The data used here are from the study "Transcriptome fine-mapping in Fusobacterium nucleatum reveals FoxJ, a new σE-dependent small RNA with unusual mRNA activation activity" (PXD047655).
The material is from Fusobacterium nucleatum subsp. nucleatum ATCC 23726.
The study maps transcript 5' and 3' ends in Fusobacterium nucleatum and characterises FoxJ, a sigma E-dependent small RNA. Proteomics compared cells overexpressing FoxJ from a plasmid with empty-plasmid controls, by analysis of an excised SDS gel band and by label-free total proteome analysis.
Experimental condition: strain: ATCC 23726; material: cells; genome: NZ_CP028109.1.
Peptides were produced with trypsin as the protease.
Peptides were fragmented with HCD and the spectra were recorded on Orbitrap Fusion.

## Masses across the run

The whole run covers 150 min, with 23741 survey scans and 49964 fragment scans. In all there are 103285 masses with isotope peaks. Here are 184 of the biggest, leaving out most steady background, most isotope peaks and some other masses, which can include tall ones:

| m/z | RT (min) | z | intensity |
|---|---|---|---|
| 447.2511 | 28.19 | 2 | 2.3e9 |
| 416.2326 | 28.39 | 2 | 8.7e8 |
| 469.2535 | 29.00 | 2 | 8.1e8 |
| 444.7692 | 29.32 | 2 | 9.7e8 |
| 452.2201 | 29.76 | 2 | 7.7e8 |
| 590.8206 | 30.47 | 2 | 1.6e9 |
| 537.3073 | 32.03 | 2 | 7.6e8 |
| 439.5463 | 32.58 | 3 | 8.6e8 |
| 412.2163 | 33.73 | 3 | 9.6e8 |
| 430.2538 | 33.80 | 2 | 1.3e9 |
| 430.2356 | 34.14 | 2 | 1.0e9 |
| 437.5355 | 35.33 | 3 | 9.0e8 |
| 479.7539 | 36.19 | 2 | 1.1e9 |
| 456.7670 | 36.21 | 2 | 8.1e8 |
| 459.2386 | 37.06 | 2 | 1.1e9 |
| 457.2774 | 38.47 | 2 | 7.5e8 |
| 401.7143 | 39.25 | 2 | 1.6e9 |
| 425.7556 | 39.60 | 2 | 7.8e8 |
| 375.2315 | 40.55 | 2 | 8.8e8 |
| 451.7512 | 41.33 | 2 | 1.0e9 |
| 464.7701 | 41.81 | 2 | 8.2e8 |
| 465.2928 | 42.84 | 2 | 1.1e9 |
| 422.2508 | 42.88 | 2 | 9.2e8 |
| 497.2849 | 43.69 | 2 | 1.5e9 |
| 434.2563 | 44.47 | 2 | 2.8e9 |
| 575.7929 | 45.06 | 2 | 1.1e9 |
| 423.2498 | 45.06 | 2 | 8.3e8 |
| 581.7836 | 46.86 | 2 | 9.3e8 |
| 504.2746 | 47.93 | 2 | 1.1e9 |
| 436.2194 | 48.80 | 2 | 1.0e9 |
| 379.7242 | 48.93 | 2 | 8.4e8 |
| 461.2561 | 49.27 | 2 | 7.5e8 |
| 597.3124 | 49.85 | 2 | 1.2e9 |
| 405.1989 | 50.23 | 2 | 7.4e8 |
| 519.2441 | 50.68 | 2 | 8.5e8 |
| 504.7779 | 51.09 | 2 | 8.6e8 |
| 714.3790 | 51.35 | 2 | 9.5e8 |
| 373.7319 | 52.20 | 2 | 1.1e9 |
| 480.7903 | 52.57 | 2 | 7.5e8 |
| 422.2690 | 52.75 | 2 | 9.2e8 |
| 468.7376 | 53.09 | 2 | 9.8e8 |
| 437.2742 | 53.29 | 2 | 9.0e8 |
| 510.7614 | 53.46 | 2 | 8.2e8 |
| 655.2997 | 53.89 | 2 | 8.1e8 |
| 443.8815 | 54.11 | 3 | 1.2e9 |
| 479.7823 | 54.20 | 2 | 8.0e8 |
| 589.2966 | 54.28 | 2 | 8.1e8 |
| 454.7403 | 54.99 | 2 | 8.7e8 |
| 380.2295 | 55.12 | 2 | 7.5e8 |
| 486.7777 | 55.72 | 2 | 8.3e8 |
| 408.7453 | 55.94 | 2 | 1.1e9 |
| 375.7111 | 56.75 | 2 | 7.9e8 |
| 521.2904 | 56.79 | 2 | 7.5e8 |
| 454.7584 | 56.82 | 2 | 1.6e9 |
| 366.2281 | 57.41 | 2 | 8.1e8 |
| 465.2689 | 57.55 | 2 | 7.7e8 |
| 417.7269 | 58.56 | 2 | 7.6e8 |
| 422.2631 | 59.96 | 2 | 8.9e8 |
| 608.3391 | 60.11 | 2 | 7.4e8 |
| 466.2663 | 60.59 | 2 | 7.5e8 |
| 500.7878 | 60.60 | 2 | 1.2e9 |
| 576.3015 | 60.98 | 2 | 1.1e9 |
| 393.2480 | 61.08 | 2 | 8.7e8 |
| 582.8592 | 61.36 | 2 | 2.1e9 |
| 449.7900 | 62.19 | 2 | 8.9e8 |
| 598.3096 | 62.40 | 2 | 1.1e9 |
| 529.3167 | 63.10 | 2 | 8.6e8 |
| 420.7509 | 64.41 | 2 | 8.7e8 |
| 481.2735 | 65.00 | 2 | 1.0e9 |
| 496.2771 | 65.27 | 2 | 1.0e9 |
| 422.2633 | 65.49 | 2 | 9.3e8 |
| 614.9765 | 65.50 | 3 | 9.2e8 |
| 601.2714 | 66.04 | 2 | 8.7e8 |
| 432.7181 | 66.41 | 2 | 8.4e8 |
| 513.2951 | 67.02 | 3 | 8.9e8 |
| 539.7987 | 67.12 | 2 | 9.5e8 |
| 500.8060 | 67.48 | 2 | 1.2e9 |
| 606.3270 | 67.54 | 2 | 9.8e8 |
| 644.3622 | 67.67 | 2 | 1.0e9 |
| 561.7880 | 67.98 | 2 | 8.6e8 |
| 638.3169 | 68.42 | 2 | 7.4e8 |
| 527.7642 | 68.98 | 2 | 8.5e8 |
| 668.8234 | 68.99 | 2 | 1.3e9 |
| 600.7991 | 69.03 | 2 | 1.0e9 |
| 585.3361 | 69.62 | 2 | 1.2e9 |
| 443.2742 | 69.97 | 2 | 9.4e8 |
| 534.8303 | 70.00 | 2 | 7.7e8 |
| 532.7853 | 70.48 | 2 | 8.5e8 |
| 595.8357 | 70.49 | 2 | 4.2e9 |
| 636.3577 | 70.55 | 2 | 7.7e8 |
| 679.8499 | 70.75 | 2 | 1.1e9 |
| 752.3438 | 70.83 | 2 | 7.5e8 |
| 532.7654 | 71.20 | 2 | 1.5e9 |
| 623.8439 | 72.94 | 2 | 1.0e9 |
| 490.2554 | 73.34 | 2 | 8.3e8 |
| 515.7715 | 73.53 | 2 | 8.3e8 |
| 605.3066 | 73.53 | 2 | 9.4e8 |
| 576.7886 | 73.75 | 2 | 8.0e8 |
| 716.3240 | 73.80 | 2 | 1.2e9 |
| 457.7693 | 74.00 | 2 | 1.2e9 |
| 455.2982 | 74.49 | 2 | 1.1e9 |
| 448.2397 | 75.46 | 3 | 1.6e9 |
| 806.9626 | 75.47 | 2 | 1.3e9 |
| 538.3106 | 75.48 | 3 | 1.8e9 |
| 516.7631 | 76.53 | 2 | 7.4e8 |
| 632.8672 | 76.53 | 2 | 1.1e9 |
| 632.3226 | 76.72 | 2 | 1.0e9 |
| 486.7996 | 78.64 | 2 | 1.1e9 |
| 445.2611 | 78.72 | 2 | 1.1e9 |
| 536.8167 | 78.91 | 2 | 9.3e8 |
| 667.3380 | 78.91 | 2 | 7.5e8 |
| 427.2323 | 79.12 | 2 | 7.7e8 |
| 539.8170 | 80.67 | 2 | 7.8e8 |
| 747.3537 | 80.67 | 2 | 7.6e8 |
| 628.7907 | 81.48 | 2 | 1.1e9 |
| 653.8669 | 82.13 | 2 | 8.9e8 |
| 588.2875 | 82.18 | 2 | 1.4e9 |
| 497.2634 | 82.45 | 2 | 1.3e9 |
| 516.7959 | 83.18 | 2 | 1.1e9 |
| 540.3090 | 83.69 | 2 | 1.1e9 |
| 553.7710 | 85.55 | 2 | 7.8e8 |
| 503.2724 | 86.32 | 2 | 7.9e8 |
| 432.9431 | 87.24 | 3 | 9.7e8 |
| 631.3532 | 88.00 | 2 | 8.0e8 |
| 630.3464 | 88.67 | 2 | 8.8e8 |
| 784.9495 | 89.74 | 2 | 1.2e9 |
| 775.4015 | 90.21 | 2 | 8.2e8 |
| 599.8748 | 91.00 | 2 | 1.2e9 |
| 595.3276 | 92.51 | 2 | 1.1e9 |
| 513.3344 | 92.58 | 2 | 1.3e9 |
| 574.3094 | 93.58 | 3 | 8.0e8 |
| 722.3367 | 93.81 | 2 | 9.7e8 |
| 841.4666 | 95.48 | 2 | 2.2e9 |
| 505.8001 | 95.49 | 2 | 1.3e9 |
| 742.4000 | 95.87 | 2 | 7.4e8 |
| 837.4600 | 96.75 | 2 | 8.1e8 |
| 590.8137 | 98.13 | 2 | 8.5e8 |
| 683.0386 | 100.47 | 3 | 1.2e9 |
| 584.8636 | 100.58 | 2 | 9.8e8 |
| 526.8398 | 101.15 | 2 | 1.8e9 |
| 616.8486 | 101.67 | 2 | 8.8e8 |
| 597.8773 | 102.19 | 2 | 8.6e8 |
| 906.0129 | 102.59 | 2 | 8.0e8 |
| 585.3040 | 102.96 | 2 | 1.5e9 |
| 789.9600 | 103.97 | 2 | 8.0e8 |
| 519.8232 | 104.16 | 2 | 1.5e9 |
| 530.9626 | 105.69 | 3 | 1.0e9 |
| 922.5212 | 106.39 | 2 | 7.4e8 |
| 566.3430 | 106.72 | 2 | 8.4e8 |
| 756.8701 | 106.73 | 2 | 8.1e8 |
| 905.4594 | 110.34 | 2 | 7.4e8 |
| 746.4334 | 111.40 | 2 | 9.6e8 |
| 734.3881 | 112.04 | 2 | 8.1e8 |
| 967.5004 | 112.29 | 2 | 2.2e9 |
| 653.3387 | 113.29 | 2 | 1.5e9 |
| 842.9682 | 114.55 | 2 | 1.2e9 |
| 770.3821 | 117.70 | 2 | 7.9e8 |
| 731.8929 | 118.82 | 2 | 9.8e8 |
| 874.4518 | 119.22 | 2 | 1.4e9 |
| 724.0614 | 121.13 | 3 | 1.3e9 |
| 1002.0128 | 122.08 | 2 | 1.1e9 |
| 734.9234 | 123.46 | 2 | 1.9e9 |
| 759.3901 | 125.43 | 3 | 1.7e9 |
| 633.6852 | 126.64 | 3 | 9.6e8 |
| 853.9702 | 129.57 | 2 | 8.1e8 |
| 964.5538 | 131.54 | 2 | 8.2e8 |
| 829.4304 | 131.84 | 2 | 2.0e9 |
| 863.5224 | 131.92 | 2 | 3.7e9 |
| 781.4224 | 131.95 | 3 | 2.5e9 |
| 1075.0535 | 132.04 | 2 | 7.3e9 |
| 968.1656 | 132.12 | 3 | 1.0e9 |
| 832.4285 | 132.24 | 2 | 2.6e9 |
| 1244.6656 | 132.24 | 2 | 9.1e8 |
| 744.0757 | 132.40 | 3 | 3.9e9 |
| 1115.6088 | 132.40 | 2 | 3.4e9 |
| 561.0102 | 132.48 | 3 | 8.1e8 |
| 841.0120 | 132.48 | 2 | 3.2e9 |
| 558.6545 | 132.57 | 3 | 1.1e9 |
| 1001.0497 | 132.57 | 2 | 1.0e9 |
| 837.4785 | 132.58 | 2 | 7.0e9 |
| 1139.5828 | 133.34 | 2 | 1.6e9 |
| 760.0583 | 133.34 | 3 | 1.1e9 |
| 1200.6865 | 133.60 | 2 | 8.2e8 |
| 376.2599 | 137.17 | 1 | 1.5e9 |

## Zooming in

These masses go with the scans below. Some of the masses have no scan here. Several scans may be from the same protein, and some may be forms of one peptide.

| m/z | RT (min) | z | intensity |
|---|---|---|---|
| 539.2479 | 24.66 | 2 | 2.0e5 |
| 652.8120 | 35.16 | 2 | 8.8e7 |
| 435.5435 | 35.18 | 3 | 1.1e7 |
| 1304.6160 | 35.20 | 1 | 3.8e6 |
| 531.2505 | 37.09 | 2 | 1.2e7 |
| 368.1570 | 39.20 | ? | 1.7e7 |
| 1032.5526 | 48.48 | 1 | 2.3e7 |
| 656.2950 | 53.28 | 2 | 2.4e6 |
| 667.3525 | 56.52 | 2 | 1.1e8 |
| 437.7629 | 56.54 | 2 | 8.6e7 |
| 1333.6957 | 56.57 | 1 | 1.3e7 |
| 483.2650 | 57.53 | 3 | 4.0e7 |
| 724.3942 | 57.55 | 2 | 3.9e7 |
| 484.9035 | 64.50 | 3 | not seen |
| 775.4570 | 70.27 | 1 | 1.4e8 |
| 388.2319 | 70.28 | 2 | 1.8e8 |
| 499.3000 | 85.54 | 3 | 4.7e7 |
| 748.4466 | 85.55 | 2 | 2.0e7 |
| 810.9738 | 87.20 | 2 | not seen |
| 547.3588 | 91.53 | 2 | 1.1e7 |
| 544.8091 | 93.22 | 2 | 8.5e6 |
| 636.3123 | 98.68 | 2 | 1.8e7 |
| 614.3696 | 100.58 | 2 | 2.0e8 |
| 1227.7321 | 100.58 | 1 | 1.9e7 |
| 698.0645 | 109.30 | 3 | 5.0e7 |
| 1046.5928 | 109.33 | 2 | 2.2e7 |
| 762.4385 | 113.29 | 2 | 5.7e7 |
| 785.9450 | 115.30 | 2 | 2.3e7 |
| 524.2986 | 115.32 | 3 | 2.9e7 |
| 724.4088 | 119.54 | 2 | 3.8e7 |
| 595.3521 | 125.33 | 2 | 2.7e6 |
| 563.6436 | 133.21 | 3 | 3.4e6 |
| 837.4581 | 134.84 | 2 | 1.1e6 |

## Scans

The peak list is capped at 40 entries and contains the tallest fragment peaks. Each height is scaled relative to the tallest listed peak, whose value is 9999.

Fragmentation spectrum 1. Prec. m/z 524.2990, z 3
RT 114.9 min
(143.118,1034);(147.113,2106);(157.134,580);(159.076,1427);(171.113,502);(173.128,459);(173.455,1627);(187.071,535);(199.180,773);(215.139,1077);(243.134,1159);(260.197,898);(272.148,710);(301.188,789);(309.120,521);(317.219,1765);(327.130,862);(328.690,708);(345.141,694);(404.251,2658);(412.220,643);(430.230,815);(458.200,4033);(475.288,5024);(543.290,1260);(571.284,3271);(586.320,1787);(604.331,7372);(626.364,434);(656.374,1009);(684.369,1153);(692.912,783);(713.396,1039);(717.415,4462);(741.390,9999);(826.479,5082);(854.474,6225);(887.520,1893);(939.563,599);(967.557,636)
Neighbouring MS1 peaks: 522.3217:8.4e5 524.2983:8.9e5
Putative IDs:
1. DADRIIGLLEASGIK	firm
From: Septum site-determining protein MinD (minD, D5RC51)
Identified fragments:
int IG-CO 143.118
y1 147.113
a2 159.076
int IG 171.113
b2 187.071
int LE-CO 215.139
int LE 243.134
y2 260.197
y3 317.219
int EASG 345.141
y4 404.251
b4 458.200
y5 475.288
a5 543.290
b5 571.284
y6-H2O 586.320
y6 604.331
a6 656.374
b6 684.369
y13 2+ 692.912
a7 713.396
y7 717.415
b7 741.390
a8 826.479
b8 854.474
y9 887.520
a9 939.563
b9 967.557

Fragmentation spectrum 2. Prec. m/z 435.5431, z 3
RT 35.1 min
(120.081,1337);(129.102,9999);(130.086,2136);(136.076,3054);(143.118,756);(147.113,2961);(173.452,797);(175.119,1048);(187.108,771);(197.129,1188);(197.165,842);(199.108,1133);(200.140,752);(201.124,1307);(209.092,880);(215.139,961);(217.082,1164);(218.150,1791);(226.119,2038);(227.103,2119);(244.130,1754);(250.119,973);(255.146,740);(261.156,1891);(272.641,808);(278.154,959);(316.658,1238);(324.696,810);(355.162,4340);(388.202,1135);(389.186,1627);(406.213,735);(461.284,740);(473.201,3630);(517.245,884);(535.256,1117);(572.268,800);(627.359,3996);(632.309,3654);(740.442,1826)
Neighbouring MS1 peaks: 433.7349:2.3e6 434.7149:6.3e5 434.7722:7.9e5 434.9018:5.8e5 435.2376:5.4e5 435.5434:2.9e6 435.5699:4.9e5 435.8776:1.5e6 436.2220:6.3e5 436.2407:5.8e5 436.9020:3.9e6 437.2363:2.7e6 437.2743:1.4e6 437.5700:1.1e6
Putative IDs:
1. DKNDVTPEQMK	firm
From: Septum site-determining protein MinD (minD, D5RC51)
Identified fragments:
y1-H2O 129.102
y1-NH3 130.086
y1 147.113
b2-H2O 226.119
b2-NH3 227.103
b2 244.130
y2 278.154
y5 2+ 316.658
int PEQ 355.162
y3-H2O 388.202
y3-NH3 389.186
y3 406.213
b4 473.201
y4-H2O 517.245
y4 535.256
b5 572.268
y5 632.309

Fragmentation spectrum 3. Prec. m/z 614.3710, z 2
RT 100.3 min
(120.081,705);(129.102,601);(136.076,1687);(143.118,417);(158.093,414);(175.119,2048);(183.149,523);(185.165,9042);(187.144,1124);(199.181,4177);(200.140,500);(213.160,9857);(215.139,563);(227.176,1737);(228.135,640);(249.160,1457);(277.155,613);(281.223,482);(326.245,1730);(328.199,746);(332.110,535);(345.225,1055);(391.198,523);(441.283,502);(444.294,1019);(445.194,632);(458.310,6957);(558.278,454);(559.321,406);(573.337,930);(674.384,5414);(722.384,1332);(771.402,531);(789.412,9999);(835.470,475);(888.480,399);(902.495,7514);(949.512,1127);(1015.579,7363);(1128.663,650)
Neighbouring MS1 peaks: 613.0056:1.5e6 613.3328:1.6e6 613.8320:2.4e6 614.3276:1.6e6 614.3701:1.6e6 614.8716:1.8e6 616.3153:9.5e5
Putative IDs:
1. VLLIDTDIGLR	firm
From: Septum site-determining protein MinD (minD, D5RC51)
Identified fragments:
y1-NH3 158.093
y1 175.119
a2 185.165
int LL-CO 199.181
b2 213.160
int LL 227.176
b3 326.245
y3-NH3 328.199
int DTD 332.110
y3 345.225
y4-NH3 441.283
int IDTD 445.194
y4 458.310
y5 573.337
y6 674.384
y7-H2O 771.402
y7 789.412
y8 902.495
y9 1015.579
y10 1128.663

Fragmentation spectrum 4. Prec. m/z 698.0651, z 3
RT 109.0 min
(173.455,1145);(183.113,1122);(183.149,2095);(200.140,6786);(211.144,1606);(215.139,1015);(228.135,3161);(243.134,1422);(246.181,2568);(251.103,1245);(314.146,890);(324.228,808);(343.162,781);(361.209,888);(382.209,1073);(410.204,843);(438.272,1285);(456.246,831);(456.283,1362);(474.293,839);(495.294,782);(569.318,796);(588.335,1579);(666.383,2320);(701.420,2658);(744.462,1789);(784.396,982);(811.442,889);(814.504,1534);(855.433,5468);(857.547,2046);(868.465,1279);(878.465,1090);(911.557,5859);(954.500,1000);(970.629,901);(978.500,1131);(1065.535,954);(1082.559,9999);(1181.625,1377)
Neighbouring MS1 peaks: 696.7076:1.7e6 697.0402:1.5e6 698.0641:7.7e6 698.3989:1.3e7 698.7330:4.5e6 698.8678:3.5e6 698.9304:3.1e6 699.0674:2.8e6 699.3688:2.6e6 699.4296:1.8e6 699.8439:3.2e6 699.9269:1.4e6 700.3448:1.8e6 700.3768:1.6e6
Putative IDs:
1. NIANRIEGVDVPLLNLDVK	firm
From: Septum site-determining protein MinD (minD, D5RC51)
Identified fragments:
int PL-CO 183.149
a2 200.140
int PL 211.144
int IE-CO 215.139
b2 228.135
int IE 243.134
y2 246.181
int PLL 324.228
int NLD 343.162
y3 361.209
int PLLN 438.272
int LNLD 456.246
y8 2+ 456.283
y4 474.293
b5 569.318
y5 588.335
int PLLNLD 666.383
y6 701.420
b7 811.442
y7 814.504
b8 868.465
y8 911.557
b10-NH3 1065.535
b10 1082.559
b11 1181.625

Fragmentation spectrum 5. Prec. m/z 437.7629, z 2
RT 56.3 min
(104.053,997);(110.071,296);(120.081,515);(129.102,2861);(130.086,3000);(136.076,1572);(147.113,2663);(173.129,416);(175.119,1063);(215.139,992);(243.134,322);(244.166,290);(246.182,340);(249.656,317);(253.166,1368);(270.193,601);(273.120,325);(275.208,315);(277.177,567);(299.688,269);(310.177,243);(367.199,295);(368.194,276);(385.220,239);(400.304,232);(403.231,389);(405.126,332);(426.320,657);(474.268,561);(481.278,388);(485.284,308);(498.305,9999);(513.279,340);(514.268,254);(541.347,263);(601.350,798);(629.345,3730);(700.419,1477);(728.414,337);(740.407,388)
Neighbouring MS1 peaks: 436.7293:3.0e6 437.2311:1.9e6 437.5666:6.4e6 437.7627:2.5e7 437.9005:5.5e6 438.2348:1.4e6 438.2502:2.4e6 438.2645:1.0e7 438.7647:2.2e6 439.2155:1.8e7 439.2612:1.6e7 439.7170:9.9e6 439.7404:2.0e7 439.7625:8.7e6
Putative IDs:
1. LRIDMVK	tentative
2. IRIDMVK	tentative
Leucine and isoleucine cannot be told apart here.
From: Septum site-determining protein MinD (minD, D5RC51)
Identified fragments (top candidate):
Imm-M 104.053
y1-H2O 129.102
y1-NH3 130.086
y1 147.113
y2 246.182
b4 2+ 249.656
b2-NH3 253.166
b2 270.193
int RID 385.220
b4-NH3 481.278
b4 498.305
a5 601.350
b5 629.345
a6 700.419
b6 728.414

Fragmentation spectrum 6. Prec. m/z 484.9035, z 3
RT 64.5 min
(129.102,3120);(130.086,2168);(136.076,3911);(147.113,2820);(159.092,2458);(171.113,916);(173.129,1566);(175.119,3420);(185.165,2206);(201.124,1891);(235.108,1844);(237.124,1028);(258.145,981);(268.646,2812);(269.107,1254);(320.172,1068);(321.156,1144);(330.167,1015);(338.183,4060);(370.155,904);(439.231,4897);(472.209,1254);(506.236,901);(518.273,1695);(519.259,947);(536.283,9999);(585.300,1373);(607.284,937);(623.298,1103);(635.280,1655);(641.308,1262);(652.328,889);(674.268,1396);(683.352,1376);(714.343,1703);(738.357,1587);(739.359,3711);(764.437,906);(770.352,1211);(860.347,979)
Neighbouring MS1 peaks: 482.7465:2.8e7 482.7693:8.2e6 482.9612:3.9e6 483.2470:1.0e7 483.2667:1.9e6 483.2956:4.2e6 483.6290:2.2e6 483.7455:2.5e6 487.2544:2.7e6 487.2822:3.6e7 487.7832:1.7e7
Putative IDs:
1. VTHMTAEFPTYR	firm
From: Leucine-rich repeat domain-containing protein (HMPREF0397_1019, D5RCT4)
Identified fragments:
Imm-Y 136.076
a2 173.129
y1 175.119
b2 201.124
y4 2+ 268.646
int HM 269.107
b3-H2O 320.172
b6 2+ 321.156
b3 338.183
int THM 370.155
y3 439.231
y4-H2O 518.273
y4-NH3 519.259
y4 536.283
b6-H2O 623.298
b6 641.308
y5 683.352
b7 770.352

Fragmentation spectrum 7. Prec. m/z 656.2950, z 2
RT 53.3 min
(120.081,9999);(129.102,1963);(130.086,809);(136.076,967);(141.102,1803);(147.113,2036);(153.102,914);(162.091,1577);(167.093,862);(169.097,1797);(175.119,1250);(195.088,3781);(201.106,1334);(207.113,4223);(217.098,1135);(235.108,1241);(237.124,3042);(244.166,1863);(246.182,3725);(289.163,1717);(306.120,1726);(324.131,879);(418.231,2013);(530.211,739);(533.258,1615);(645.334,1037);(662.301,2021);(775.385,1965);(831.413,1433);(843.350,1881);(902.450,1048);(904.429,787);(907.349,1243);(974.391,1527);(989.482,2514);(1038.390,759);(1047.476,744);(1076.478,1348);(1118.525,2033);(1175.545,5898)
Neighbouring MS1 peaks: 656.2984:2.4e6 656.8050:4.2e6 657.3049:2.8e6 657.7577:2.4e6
Putative IDs:
1. TYTEEGWSNPK	good
From: Abortive phage resistance protein (HMPREF0397_1666, D5REN1)
Identified fragments:
y1-H2O 129.102
y1-NH3 130.086
Imm-Y 136.076
y1 147.113
a2 237.124
y2 244.166
y9 1047.476
Probable second peptide in the scan: HGESAWNLENR (2+, m/z 656.80): y1 175.119, b2 195.088, y2 289.163, b3 324.131, y5 645.334, y6 831.413, y7 902.450, y8 989.482, y9 1118.525, y10 1175.545

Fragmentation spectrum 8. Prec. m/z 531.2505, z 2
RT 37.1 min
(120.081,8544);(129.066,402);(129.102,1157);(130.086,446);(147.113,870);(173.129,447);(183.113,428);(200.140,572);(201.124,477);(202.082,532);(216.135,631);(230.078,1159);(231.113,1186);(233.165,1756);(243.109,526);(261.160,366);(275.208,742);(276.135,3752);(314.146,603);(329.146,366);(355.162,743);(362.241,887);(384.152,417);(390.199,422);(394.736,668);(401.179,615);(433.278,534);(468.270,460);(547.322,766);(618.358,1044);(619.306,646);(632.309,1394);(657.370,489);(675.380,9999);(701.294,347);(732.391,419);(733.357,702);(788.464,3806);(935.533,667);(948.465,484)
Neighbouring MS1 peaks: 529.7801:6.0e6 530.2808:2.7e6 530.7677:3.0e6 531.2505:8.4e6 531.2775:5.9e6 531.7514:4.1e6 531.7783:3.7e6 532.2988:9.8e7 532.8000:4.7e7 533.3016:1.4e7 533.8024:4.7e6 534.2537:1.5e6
Relative to scan 2, the neutral mass is about 243.12 Da lighter. The peaks in common include scan 2's y1 and y5. Shifted by that mass: that scan's b4 to 230.078 (b2 here), b5 to 329.146 (b3 here).
Putative IDs:
1. NDVTPEQMK	good
From: Septum site-determining protein MinD (minD, D5RC51)
Identified fragments:
y1-H2O 129.102
y1-NH3 130.086
y1 147.113
a2 202.082
b2 230.078
b3 329.146
y5 632.309
y6 733.357

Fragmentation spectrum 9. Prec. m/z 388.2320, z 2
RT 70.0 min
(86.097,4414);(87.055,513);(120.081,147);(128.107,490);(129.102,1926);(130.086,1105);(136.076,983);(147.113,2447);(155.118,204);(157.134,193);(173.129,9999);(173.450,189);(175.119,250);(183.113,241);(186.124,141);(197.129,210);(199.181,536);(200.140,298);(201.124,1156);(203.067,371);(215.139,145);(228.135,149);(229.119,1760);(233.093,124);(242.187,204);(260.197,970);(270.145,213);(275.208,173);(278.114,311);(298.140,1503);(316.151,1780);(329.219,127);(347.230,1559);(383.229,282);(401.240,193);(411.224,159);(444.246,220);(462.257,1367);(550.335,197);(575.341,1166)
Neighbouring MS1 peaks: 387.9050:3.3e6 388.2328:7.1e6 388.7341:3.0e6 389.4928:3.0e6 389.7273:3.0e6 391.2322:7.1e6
Putative IDs:
1. SLIDSLK	firm
From: Septum site-determining protein MinD (minD, D5RC51)
Identified fragments:
Imm-L/I 86.097
y1-H2O 129.102
y1-NH3 130.086
y1 147.113
a2 173.129
b2-H2O 183.113
b2 201.124
int DS 203.067
int ID 229.119
y2-H2O 242.187
y2 260.197
int IDS-H2O 298.140
int IDS 316.151
y3-H2O 329.219
y3 347.230
b4-H2O 411.224
y4-H2O 444.246
y4 462.257
y5 575.341

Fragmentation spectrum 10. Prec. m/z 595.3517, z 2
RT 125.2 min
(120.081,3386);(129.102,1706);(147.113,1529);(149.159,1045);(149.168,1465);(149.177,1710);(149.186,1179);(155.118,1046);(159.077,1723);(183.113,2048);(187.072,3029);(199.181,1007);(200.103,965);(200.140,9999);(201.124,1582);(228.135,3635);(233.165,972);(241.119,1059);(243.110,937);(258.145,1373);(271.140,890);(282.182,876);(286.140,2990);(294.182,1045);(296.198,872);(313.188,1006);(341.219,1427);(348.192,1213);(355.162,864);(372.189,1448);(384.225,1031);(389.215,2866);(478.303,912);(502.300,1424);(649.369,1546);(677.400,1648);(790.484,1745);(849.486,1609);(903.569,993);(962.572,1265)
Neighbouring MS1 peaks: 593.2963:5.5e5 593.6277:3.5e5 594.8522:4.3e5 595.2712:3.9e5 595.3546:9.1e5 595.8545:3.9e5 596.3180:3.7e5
Putative IDs:
1. NLLSLFLNQK	firm
From: tRNA(Ile)-lysidine synthase (tilS, Q8RHN5)
Identified fragments:
Imm-F 120.081
y1-H2O 129.102
y1 147.113
int LS-H2O 183.113
a2 200.140
int LS 201.124
b2 228.135
int NQ 243.110
y2-NH3 258.145
b3 341.219
int SLF 348.192
y3-NH3 372.189
y3 389.215
y4 502.300
y5 649.369
y7 849.486
y8 962.572
Probable second peptide in the scan: DAVIIAQALFK (2+, m/z 594.85): b2 187.072, b3 286.140, y2 294.182, y4 478.303, y6 677.400, y7 790.484, y8 903.569

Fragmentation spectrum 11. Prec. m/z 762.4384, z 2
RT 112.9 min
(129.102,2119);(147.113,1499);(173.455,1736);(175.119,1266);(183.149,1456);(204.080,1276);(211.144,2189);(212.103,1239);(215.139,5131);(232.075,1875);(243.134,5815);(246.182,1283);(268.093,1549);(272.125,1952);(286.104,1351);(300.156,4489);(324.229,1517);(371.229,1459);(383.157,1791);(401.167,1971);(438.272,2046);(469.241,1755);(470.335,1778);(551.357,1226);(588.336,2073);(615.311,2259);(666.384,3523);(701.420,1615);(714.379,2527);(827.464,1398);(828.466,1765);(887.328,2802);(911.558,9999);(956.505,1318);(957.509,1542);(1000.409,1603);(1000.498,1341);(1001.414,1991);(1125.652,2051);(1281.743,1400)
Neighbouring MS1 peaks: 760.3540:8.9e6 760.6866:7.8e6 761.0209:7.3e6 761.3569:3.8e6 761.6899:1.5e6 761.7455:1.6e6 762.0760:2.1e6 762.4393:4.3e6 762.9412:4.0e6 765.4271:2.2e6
Against scan 4, the neutral mass is about 568.31 Da lighter. The peaks in common include scan 4's y2, y5, y6 and y8. Moved by the same mass: scan 4's b7 to 243.134 (b2 here), b8 to 300.156 (b3 here).
Putative IDs:
1. IEGVDVPLLNLDVK	firm
From: Septum site-determining protein MinD (minD, D5RC51)
Identified fragments:
y1-H2O 129.102
y1 147.113
a2 215.139
b2 243.134
y2 246.182
int GVD 272.125
b3 300.156
int PLL 324.229
int EGVD 401.167
int PLLN 438.272
int PLLNL 551.357
y5 588.336
int PLLNLD 666.384
y6 701.420
y8 911.558
y10 1125.652
y12 1281.743

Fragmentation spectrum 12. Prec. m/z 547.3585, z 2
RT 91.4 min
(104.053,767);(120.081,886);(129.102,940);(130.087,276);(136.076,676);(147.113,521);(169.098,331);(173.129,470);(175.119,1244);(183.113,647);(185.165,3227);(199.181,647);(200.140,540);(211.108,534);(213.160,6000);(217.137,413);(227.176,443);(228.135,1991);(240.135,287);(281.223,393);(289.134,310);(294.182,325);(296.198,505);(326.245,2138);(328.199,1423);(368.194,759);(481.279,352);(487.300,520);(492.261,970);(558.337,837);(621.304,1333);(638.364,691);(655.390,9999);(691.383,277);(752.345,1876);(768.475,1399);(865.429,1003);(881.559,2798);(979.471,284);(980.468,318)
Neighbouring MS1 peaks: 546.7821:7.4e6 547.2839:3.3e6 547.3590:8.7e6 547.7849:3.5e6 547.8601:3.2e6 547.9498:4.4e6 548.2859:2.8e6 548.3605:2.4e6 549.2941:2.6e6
Putative IDs:
1. LVLLPAAQIR	firm
From: Septum site-determining protein MinD (minD, D5RC51)
Identified fragments:
int PA 169.098
y1 175.119
a2 185.165
int LL-CO 199.181
b2 213.160
int LL 227.176
int PAA 240.135
b3 326.245
y6 2+ 328.199
int PAAQ 368.194
int PAAQI 481.279
y4 487.300
y5 558.337
y6-NH3 638.364
y6 655.390
y7 768.475
y8 881.559

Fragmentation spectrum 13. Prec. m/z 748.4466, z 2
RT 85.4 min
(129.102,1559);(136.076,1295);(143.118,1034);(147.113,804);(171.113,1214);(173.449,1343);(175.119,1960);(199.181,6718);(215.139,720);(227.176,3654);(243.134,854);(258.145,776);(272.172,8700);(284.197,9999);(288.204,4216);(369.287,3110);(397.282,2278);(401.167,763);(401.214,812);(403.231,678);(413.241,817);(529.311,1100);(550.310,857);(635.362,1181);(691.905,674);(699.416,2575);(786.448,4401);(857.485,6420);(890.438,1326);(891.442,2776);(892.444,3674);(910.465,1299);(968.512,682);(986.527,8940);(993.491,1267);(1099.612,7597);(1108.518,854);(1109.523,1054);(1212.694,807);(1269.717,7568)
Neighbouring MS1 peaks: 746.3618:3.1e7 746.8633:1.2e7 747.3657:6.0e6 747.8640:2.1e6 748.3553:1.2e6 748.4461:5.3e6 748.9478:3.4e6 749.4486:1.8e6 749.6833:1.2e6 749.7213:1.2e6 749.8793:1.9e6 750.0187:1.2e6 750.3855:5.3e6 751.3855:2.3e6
Putative IDs:
1. IIGLLEASGIKEPR	firm
From: Septum site-determining protein MinD (minD, D5RC51)
Identified fragments:
int IG-CO 143.118
int IG 171.113
y1 175.119
a2 199.181
int LE-CO 215.139
b2 227.176
int LE 243.134
int KE 258.145
y2 272.172
b3 284.197
a4 369.287
b4 397.282
y3 401.214
int GLLE 413.241
y4 529.311
y10 2+ 550.310
y12 2+ 635.362
y13 2+ 691.905
y6 699.416
y7 786.448
y8 857.485
y9-H2O 968.512
y9 986.527
y10 1099.612
y11 1212.694
y12 1269.717

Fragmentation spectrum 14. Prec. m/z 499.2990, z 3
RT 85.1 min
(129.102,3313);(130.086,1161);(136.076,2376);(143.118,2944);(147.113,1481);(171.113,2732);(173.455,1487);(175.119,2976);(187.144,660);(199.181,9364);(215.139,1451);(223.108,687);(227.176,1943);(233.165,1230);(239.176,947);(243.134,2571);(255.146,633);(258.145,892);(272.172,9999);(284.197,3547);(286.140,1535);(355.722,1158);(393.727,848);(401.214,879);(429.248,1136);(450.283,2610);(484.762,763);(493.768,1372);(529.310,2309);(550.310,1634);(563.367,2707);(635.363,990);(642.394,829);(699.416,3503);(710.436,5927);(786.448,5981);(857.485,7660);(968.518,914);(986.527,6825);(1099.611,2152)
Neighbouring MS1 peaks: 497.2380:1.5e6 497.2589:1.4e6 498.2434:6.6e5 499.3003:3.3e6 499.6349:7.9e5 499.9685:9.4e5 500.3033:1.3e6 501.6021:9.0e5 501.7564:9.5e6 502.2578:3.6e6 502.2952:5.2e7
The same neutral mass as scan 13, in a different charge state and at about the same time. The peaks in common include scan 13's y4, y6, y7, y8, y9, y10, y10 2+ and y12 2+.
Putative IDs:
1. IIGLLEASGIKEPR	firm
From: Septum site-determining protein MinD (minD, D5RC51)
Identified fragments:
int IG-CO 143.118
int IG 171.113
y1 175.119
a2 199.181
int LE-CO 215.139
b2 227.176
int LE 243.134
y2-NH3 255.146
int KE 258.145
y2 272.172
b3 284.197
y7 2+ 393.727
y3 401.214
y8 2+ 429.248
y9-H2O 2+ 484.762
y9 2+ 493.768
y4 529.310
y10 2+ 550.310
y12 2+ 635.363
y5 642.394
y6 699.416
y7 786.448
y8 857.485
y9-H2O 968.518
y9 986.527
y10 1099.611

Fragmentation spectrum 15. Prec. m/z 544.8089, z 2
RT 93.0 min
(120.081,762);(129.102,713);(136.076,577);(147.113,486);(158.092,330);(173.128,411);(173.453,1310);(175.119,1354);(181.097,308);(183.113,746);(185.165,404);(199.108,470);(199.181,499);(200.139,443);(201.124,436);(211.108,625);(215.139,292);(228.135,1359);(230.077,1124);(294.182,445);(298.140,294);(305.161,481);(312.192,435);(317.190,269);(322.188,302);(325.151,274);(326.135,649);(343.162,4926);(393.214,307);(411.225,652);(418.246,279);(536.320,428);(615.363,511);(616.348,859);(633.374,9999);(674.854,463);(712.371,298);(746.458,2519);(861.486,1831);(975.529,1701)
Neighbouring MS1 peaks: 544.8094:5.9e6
Putative IDs:
1. INDIPTLFR	firm
From: Leucine-rich repeat domain-containing protein (HMPREF0397_1019, D5RCT4)
Identified fragments:
Imm-F 120.081
y1-NH3 158.092
y1 175.119
int PT-H2O 181.097
int PT 199.108
a2 200.139
b2-NH3 211.108
int TL 215.139
b2 228.135
int ND 230.077
int IPT-H2O 294.182
y2-NH3 305.161
int IPT 312.192
y5 2+ 317.190
y2 322.188
b3-H2O 325.151
b3-NH3 326.135
b3 343.162
y3-NH3 418.246
y4 536.320
y5-H2O 615.363
y5-NH3 616.348
y5 633.374
y6 746.458
y7 861.486
y8 975.529

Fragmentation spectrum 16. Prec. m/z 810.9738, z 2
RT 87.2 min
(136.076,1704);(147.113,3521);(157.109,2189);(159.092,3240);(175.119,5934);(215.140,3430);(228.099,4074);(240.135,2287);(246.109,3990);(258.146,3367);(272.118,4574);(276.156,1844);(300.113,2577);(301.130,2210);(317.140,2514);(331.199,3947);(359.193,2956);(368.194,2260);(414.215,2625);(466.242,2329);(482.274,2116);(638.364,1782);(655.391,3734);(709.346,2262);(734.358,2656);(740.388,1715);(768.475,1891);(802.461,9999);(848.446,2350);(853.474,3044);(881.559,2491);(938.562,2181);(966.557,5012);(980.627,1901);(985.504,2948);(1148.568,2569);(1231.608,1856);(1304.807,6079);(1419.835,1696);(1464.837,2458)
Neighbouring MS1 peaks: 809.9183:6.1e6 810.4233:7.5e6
Compared with scan 12, the neutral mass is about 527.23 Da heavier. Recurring here: scan 12's y1, y6, y7 and y8. Moved by the same mass: that scan's b2 to 740.388 (b6 here), b3 to 853.474 (b7 here).
Putative IDs:
1. RC(cam)PNLVLLPAAQIR	firm
From: Septum site-determining protein MinD (minD, D5RC51)
Identified fragments:
y1-H2O 157.109
y1 175.119
int PAA 240.135
b2-NH3 300.113
b2 317.140
int PAAQ 368.194
y6-NH3 638.364
y6 655.391
b6 740.388
y7 768.475
prec-NH3 2+ 802.461
b7 853.474
y8 881.559
a8 938.562
b8 966.557
y9 980.627
y12 1304.807
y13 1464.837

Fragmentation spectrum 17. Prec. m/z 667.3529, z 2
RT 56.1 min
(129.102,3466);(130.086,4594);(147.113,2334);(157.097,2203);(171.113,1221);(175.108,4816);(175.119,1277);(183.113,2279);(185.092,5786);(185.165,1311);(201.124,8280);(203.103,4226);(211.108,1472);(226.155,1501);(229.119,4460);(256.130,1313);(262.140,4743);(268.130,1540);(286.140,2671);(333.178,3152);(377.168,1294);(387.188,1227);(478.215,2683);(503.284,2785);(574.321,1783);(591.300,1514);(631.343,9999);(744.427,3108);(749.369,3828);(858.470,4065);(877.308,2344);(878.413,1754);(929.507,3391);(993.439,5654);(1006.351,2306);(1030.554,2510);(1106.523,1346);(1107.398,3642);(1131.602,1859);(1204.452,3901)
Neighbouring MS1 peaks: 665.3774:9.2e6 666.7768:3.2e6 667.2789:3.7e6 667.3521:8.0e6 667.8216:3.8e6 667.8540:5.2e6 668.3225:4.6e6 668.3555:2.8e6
Putative IDs:
1. TTTTANIGAGLADK	firm
From: Septum site-determining protein MinD (minD, D5RC51)
Identified fragments:
y1-H2O 129.102
y1-NH3 130.086
y1 147.113
int IG 171.113
a2 175.108
b2-H2O 185.092
b2 203.103
y2 262.140
b3-H2O 286.140
y3 333.178
b4-H2O 387.188
y5 503.284
y6 574.321
y7 631.343
y8 744.427
y9 858.470
y10 929.507
y11 1030.554
y12 1131.602
Probable second peptide in the scan: EVINEGTLTDDK (2+, m/z 667.33): b2 229.119, y3 377.168, y4 478.215, y5 591.300, y7 749.369, y8 878.413

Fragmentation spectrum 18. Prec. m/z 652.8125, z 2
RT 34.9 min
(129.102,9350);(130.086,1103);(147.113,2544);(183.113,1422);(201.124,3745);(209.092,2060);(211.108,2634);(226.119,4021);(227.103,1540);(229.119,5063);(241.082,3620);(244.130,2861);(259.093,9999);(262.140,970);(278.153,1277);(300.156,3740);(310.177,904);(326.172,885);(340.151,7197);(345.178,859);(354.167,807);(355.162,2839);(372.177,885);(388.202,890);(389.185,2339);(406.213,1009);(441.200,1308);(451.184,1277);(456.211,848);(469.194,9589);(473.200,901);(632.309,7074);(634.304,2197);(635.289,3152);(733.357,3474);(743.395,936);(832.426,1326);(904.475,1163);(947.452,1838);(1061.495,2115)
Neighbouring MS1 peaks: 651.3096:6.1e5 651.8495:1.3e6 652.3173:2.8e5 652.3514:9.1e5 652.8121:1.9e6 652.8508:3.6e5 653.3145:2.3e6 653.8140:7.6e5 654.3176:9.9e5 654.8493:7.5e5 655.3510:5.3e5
Same neutral mass as scan 2, at another charge and at about the same time. Recurring here: that scan's b2, b4, y1, y2, y3 and y5.
Putative IDs:
1. DKNDVTPEQMK	firm
From: Septum site-determining protein MinD (minD, D5RC51)
Identified fragments:
y1-H2O 129.102
y1-NH3 130.086
y1 147.113
b2-H2O 226.119
b2-NH3 227.103
b2 244.130
y2 278.153
int PEQ 355.162
y3-H2O 388.202
y3-NH3 389.185
y3 406.213
b8-H2O 2+ 441.200
int TPEQ 456.211
b4 473.200
y5 632.309
y6 733.357
y7 832.426
y8 947.452
y9 1061.495

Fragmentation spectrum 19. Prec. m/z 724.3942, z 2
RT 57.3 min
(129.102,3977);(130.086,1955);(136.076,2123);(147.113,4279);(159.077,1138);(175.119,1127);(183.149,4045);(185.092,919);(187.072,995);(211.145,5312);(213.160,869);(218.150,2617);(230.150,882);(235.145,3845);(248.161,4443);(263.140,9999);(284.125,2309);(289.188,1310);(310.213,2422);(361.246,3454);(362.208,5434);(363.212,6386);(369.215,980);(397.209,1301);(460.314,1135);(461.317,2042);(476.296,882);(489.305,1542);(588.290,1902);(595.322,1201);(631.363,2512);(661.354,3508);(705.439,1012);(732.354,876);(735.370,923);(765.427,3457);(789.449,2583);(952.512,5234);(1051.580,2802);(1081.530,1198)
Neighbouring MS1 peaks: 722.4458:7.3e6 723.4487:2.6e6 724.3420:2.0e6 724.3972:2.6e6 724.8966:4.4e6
Putative IDs:
1. GEPLVYKGDSLAAK	firm
From: Septum site-determining protein MinD (minD, D5RC51)
Identified fragments:
y1-H2O 129.102
y1-NH3 130.086
Imm-Y 136.076
y1 147.113
a2 159.077
b2 187.072
y2 218.150
b3 284.125
y3 289.188
int PLV 310.213
a4 369.215
b4 397.209
y5 489.305
y12 2+ 631.363
y7 661.354
y8 789.449
y9 952.512
y10 1051.580

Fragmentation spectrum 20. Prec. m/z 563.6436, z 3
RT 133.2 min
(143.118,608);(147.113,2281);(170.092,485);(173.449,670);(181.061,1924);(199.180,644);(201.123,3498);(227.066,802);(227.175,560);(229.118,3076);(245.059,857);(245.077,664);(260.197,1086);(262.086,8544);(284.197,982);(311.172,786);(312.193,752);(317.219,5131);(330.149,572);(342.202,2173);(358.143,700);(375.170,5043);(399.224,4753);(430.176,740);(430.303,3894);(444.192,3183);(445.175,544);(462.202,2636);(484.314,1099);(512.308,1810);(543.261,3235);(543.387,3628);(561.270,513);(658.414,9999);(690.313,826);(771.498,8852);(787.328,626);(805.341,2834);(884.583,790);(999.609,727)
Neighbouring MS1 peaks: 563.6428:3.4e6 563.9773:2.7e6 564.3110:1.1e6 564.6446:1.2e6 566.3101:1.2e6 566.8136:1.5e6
Putative IDs:
1. NM(ox)LSVEDILDILGIK	good
From: Septum site-determining protein MinD (minD, D5RC51)
Identified fragments:
y1 147.113
int IL-CO 199.180
int LS 201.123
int ED-H2O 227.066
int IL 227.175
int VE 229.118
b2-NH3 245.059
int ED 245.077
y2 260.197
b2 262.086
int ILG 284.197
b3-CH4SO 311.172
y3 317.219
int DIL 342.202
b3-NH3 358.143
b3 375.170
int DILG 399.224
y4 430.303
b4-H2O 444.192
b4-NH3 445.175
b4 462.202
b5-H2O 543.261
y5 543.387
b5 561.270
y6 658.414
b6 690.313
y7 771.498
b7-H2O 787.328
b7 805.341
y8 884.583
y9 999.609

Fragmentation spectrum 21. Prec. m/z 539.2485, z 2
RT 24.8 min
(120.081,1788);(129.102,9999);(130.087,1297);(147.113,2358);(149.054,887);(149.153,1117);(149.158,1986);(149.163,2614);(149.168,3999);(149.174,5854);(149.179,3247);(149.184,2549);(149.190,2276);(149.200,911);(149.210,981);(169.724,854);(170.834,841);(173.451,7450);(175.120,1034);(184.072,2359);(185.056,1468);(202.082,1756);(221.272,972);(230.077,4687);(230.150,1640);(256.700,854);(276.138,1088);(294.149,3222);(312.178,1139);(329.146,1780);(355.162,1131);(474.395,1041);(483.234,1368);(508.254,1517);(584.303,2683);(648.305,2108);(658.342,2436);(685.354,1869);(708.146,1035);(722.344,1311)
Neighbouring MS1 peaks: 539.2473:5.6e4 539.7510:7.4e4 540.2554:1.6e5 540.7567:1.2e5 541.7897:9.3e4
Compared with scan 8, the neutral mass is about 16.00 Da heavier. Recurring here: that scan's b2, b3 and y1. Moved by the same mass: that scan's y5 to 648.305.
Putative IDs:
1. NDVTPEQM(ox)K	firm
From: Septum site-determining protein MinD (minD, D5RC51)
Identified fragments:
y1-H2O 129.102
y1-NH3 130.087
y1 147.113
a2 202.082
b2 230.077
y2-CH4SO 230.150
y2-H2O 276.138
y2 294.149
b3 329.146
y5-CH4SO 584.303
y5 648.305
y6-CH4SO 685.354

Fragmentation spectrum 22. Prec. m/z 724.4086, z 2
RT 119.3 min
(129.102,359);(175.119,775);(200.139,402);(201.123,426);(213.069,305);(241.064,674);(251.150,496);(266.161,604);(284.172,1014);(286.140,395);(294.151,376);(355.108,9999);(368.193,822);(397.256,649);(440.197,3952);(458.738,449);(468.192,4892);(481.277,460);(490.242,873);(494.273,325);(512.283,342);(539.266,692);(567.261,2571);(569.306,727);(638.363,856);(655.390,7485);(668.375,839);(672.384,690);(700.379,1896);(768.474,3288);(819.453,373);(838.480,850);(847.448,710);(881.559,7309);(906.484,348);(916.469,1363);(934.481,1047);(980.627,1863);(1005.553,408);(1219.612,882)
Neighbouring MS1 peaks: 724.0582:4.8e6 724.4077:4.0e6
Against scan 16, the neutral mass is about 173.13 Da lighter. Recurring here: that scan's y1, y6, y7, y8 and y9. Shifted by that mass: that scan's b6 to 567.261 (b5 here).
Putative IDs:
1. C(pyrocam)PNLVLLPAAQIR	fair
From: Septum site-determining protein MinD (minD, D5RC51), if the peptide is right
Identified fragments:
y1 175.119
a2 213.069
b2 241.064
b3 355.108
int PAAQ 368.193
a4 440.197
b4 468.192
int PAAQI 481.277
a5 539.266
b5 567.261
y6-NH3 638.363
y6 655.390
y7 768.474
y8 881.559
y9 980.627

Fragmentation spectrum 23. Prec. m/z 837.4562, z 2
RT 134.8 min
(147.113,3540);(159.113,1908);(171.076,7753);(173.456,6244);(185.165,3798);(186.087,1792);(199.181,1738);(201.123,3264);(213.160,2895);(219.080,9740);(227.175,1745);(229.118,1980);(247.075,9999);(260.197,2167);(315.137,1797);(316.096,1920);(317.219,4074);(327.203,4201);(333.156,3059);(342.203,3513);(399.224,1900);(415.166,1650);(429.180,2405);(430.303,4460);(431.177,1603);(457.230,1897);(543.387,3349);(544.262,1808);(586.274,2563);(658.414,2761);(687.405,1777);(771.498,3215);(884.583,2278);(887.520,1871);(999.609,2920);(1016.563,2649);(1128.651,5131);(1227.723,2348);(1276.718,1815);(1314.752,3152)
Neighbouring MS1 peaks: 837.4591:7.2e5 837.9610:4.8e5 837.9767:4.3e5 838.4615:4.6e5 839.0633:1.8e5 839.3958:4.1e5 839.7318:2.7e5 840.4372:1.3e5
Relative to scan 20, the neutral mass is about 15.01 Da lighter. The peaks in common include that scan's y2, y3, y4, y5, y6, y7, y8 and y9. Shifted by that mass: that scan's b2 to 247.075.
Putative IDs:
1. N(deam)MLSVEDILDILGIK	firm
From: Septum site-determining protein MinD (minD, D5RC51)
Identified fragments:
y1 147.113
int IL-CO 199.181
int LS 201.123
a2 219.080
int IL 227.175
int VE 229.118
b2 247.075
y2 260.197
y3 317.219
int DIL 342.203
int DILG 399.224
b4-H2O 429.180
y4 430.303
int SVED 431.177
int VEDI 457.230
y5 543.387
y6 658.414
y7 771.498
y8 884.583
y9 999.609
y10 1128.651
y11 1227.723
y12 1314.752

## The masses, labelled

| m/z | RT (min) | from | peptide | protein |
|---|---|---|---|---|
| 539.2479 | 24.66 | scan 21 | NDVTPEQM(ox)K | minD |
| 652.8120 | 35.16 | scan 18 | DKNDVTPEQMK | minD |
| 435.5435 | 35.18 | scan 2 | DKNDVTPEQMK | minD |
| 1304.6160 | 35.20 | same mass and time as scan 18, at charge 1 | DKNDVTPEQMK | minD |
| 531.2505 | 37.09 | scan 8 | NDVTPEQMK | minD |
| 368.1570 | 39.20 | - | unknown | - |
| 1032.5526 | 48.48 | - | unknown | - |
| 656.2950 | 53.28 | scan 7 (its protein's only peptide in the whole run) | TYTEEGWSNPK | Abortive phage resistance protein (D5REN1) (rests on one peptide) |
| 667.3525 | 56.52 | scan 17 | TTTTANIGAGLADK | minD |
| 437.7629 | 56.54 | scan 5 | LRIDMVK (I or L uncertain) | minD |
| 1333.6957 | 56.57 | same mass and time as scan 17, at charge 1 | TTTTANIGAGLADK | minD |
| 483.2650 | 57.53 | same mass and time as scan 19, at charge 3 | GEPLVYKGDSLAAK | minD |
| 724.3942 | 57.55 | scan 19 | GEPLVYKGDSLAAK | minD |
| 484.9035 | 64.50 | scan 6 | VTHMTAEFPTYR | Leucine-rich repeat domain-containing protein (D5RCT4) |
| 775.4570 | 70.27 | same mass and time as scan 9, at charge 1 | SLIDSLK | minD |
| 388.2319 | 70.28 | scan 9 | SLIDSLK | minD |
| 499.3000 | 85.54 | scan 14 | IIGLLEASGIKEPR | minD |
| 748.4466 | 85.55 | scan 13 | IIGLLEASGIKEPR | minD |
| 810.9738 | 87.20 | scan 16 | RC(cam)PNLVLLPAAQIR | minD |
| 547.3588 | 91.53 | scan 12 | LVLLPAAQIR | minD |
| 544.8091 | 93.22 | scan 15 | INDIPTLFR | Leucine-rich repeat domain-containing protein (D5RCT4) |
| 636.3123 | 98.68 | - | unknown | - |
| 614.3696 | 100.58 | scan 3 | VLLIDTDIGLR | minD |
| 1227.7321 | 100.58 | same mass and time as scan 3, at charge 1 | VLLIDTDIGLR | minD |
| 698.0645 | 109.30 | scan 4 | NIANRIEGVDVPLLNLDVK | minD |
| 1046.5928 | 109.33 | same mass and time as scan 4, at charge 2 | NIANRIEGVDVPLLNLDVK | minD |
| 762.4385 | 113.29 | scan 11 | IEGVDVPLLNLDVK | minD |
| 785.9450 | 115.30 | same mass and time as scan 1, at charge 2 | DADRIIGLLEASGIK | minD |
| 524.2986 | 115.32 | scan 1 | DADRIIGLLEASGIK | minD |
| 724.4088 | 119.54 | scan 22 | C(pyrocam)PNLVLLPAAQIR (uncertain) | minD, if the peptide is right |
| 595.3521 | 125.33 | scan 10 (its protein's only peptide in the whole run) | NLLSLFLNQK | tilS (rests on one peptide) |
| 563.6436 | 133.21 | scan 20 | NM(ox)LSVEDILDILGIK | minD |
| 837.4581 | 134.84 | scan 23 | N(deam)MLSVEDILDILGIK | minD |

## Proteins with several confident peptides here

- Scans 1, 2, 3, 4, 5, 8, 9, 11, 12, 13, 14, 16, 17, 18, 19, 20, 21 and 23: 14 peptides of Septum site-determining protein MinD (minD, D5RC51). These scans cover residues 18-31, 35-45, 80-111, 152-169, 175-181, 184-198, 216-229 and 233-251 of its 264 residues. Scan 22 may belong here too.
- Scans 6 and 15: 2 peptides of Leucine-rich repeat domain-containing protein (HMPREF0397_1019, D5RCT4). These scans cover residues 46-57 and 115-123 of its 483 residues.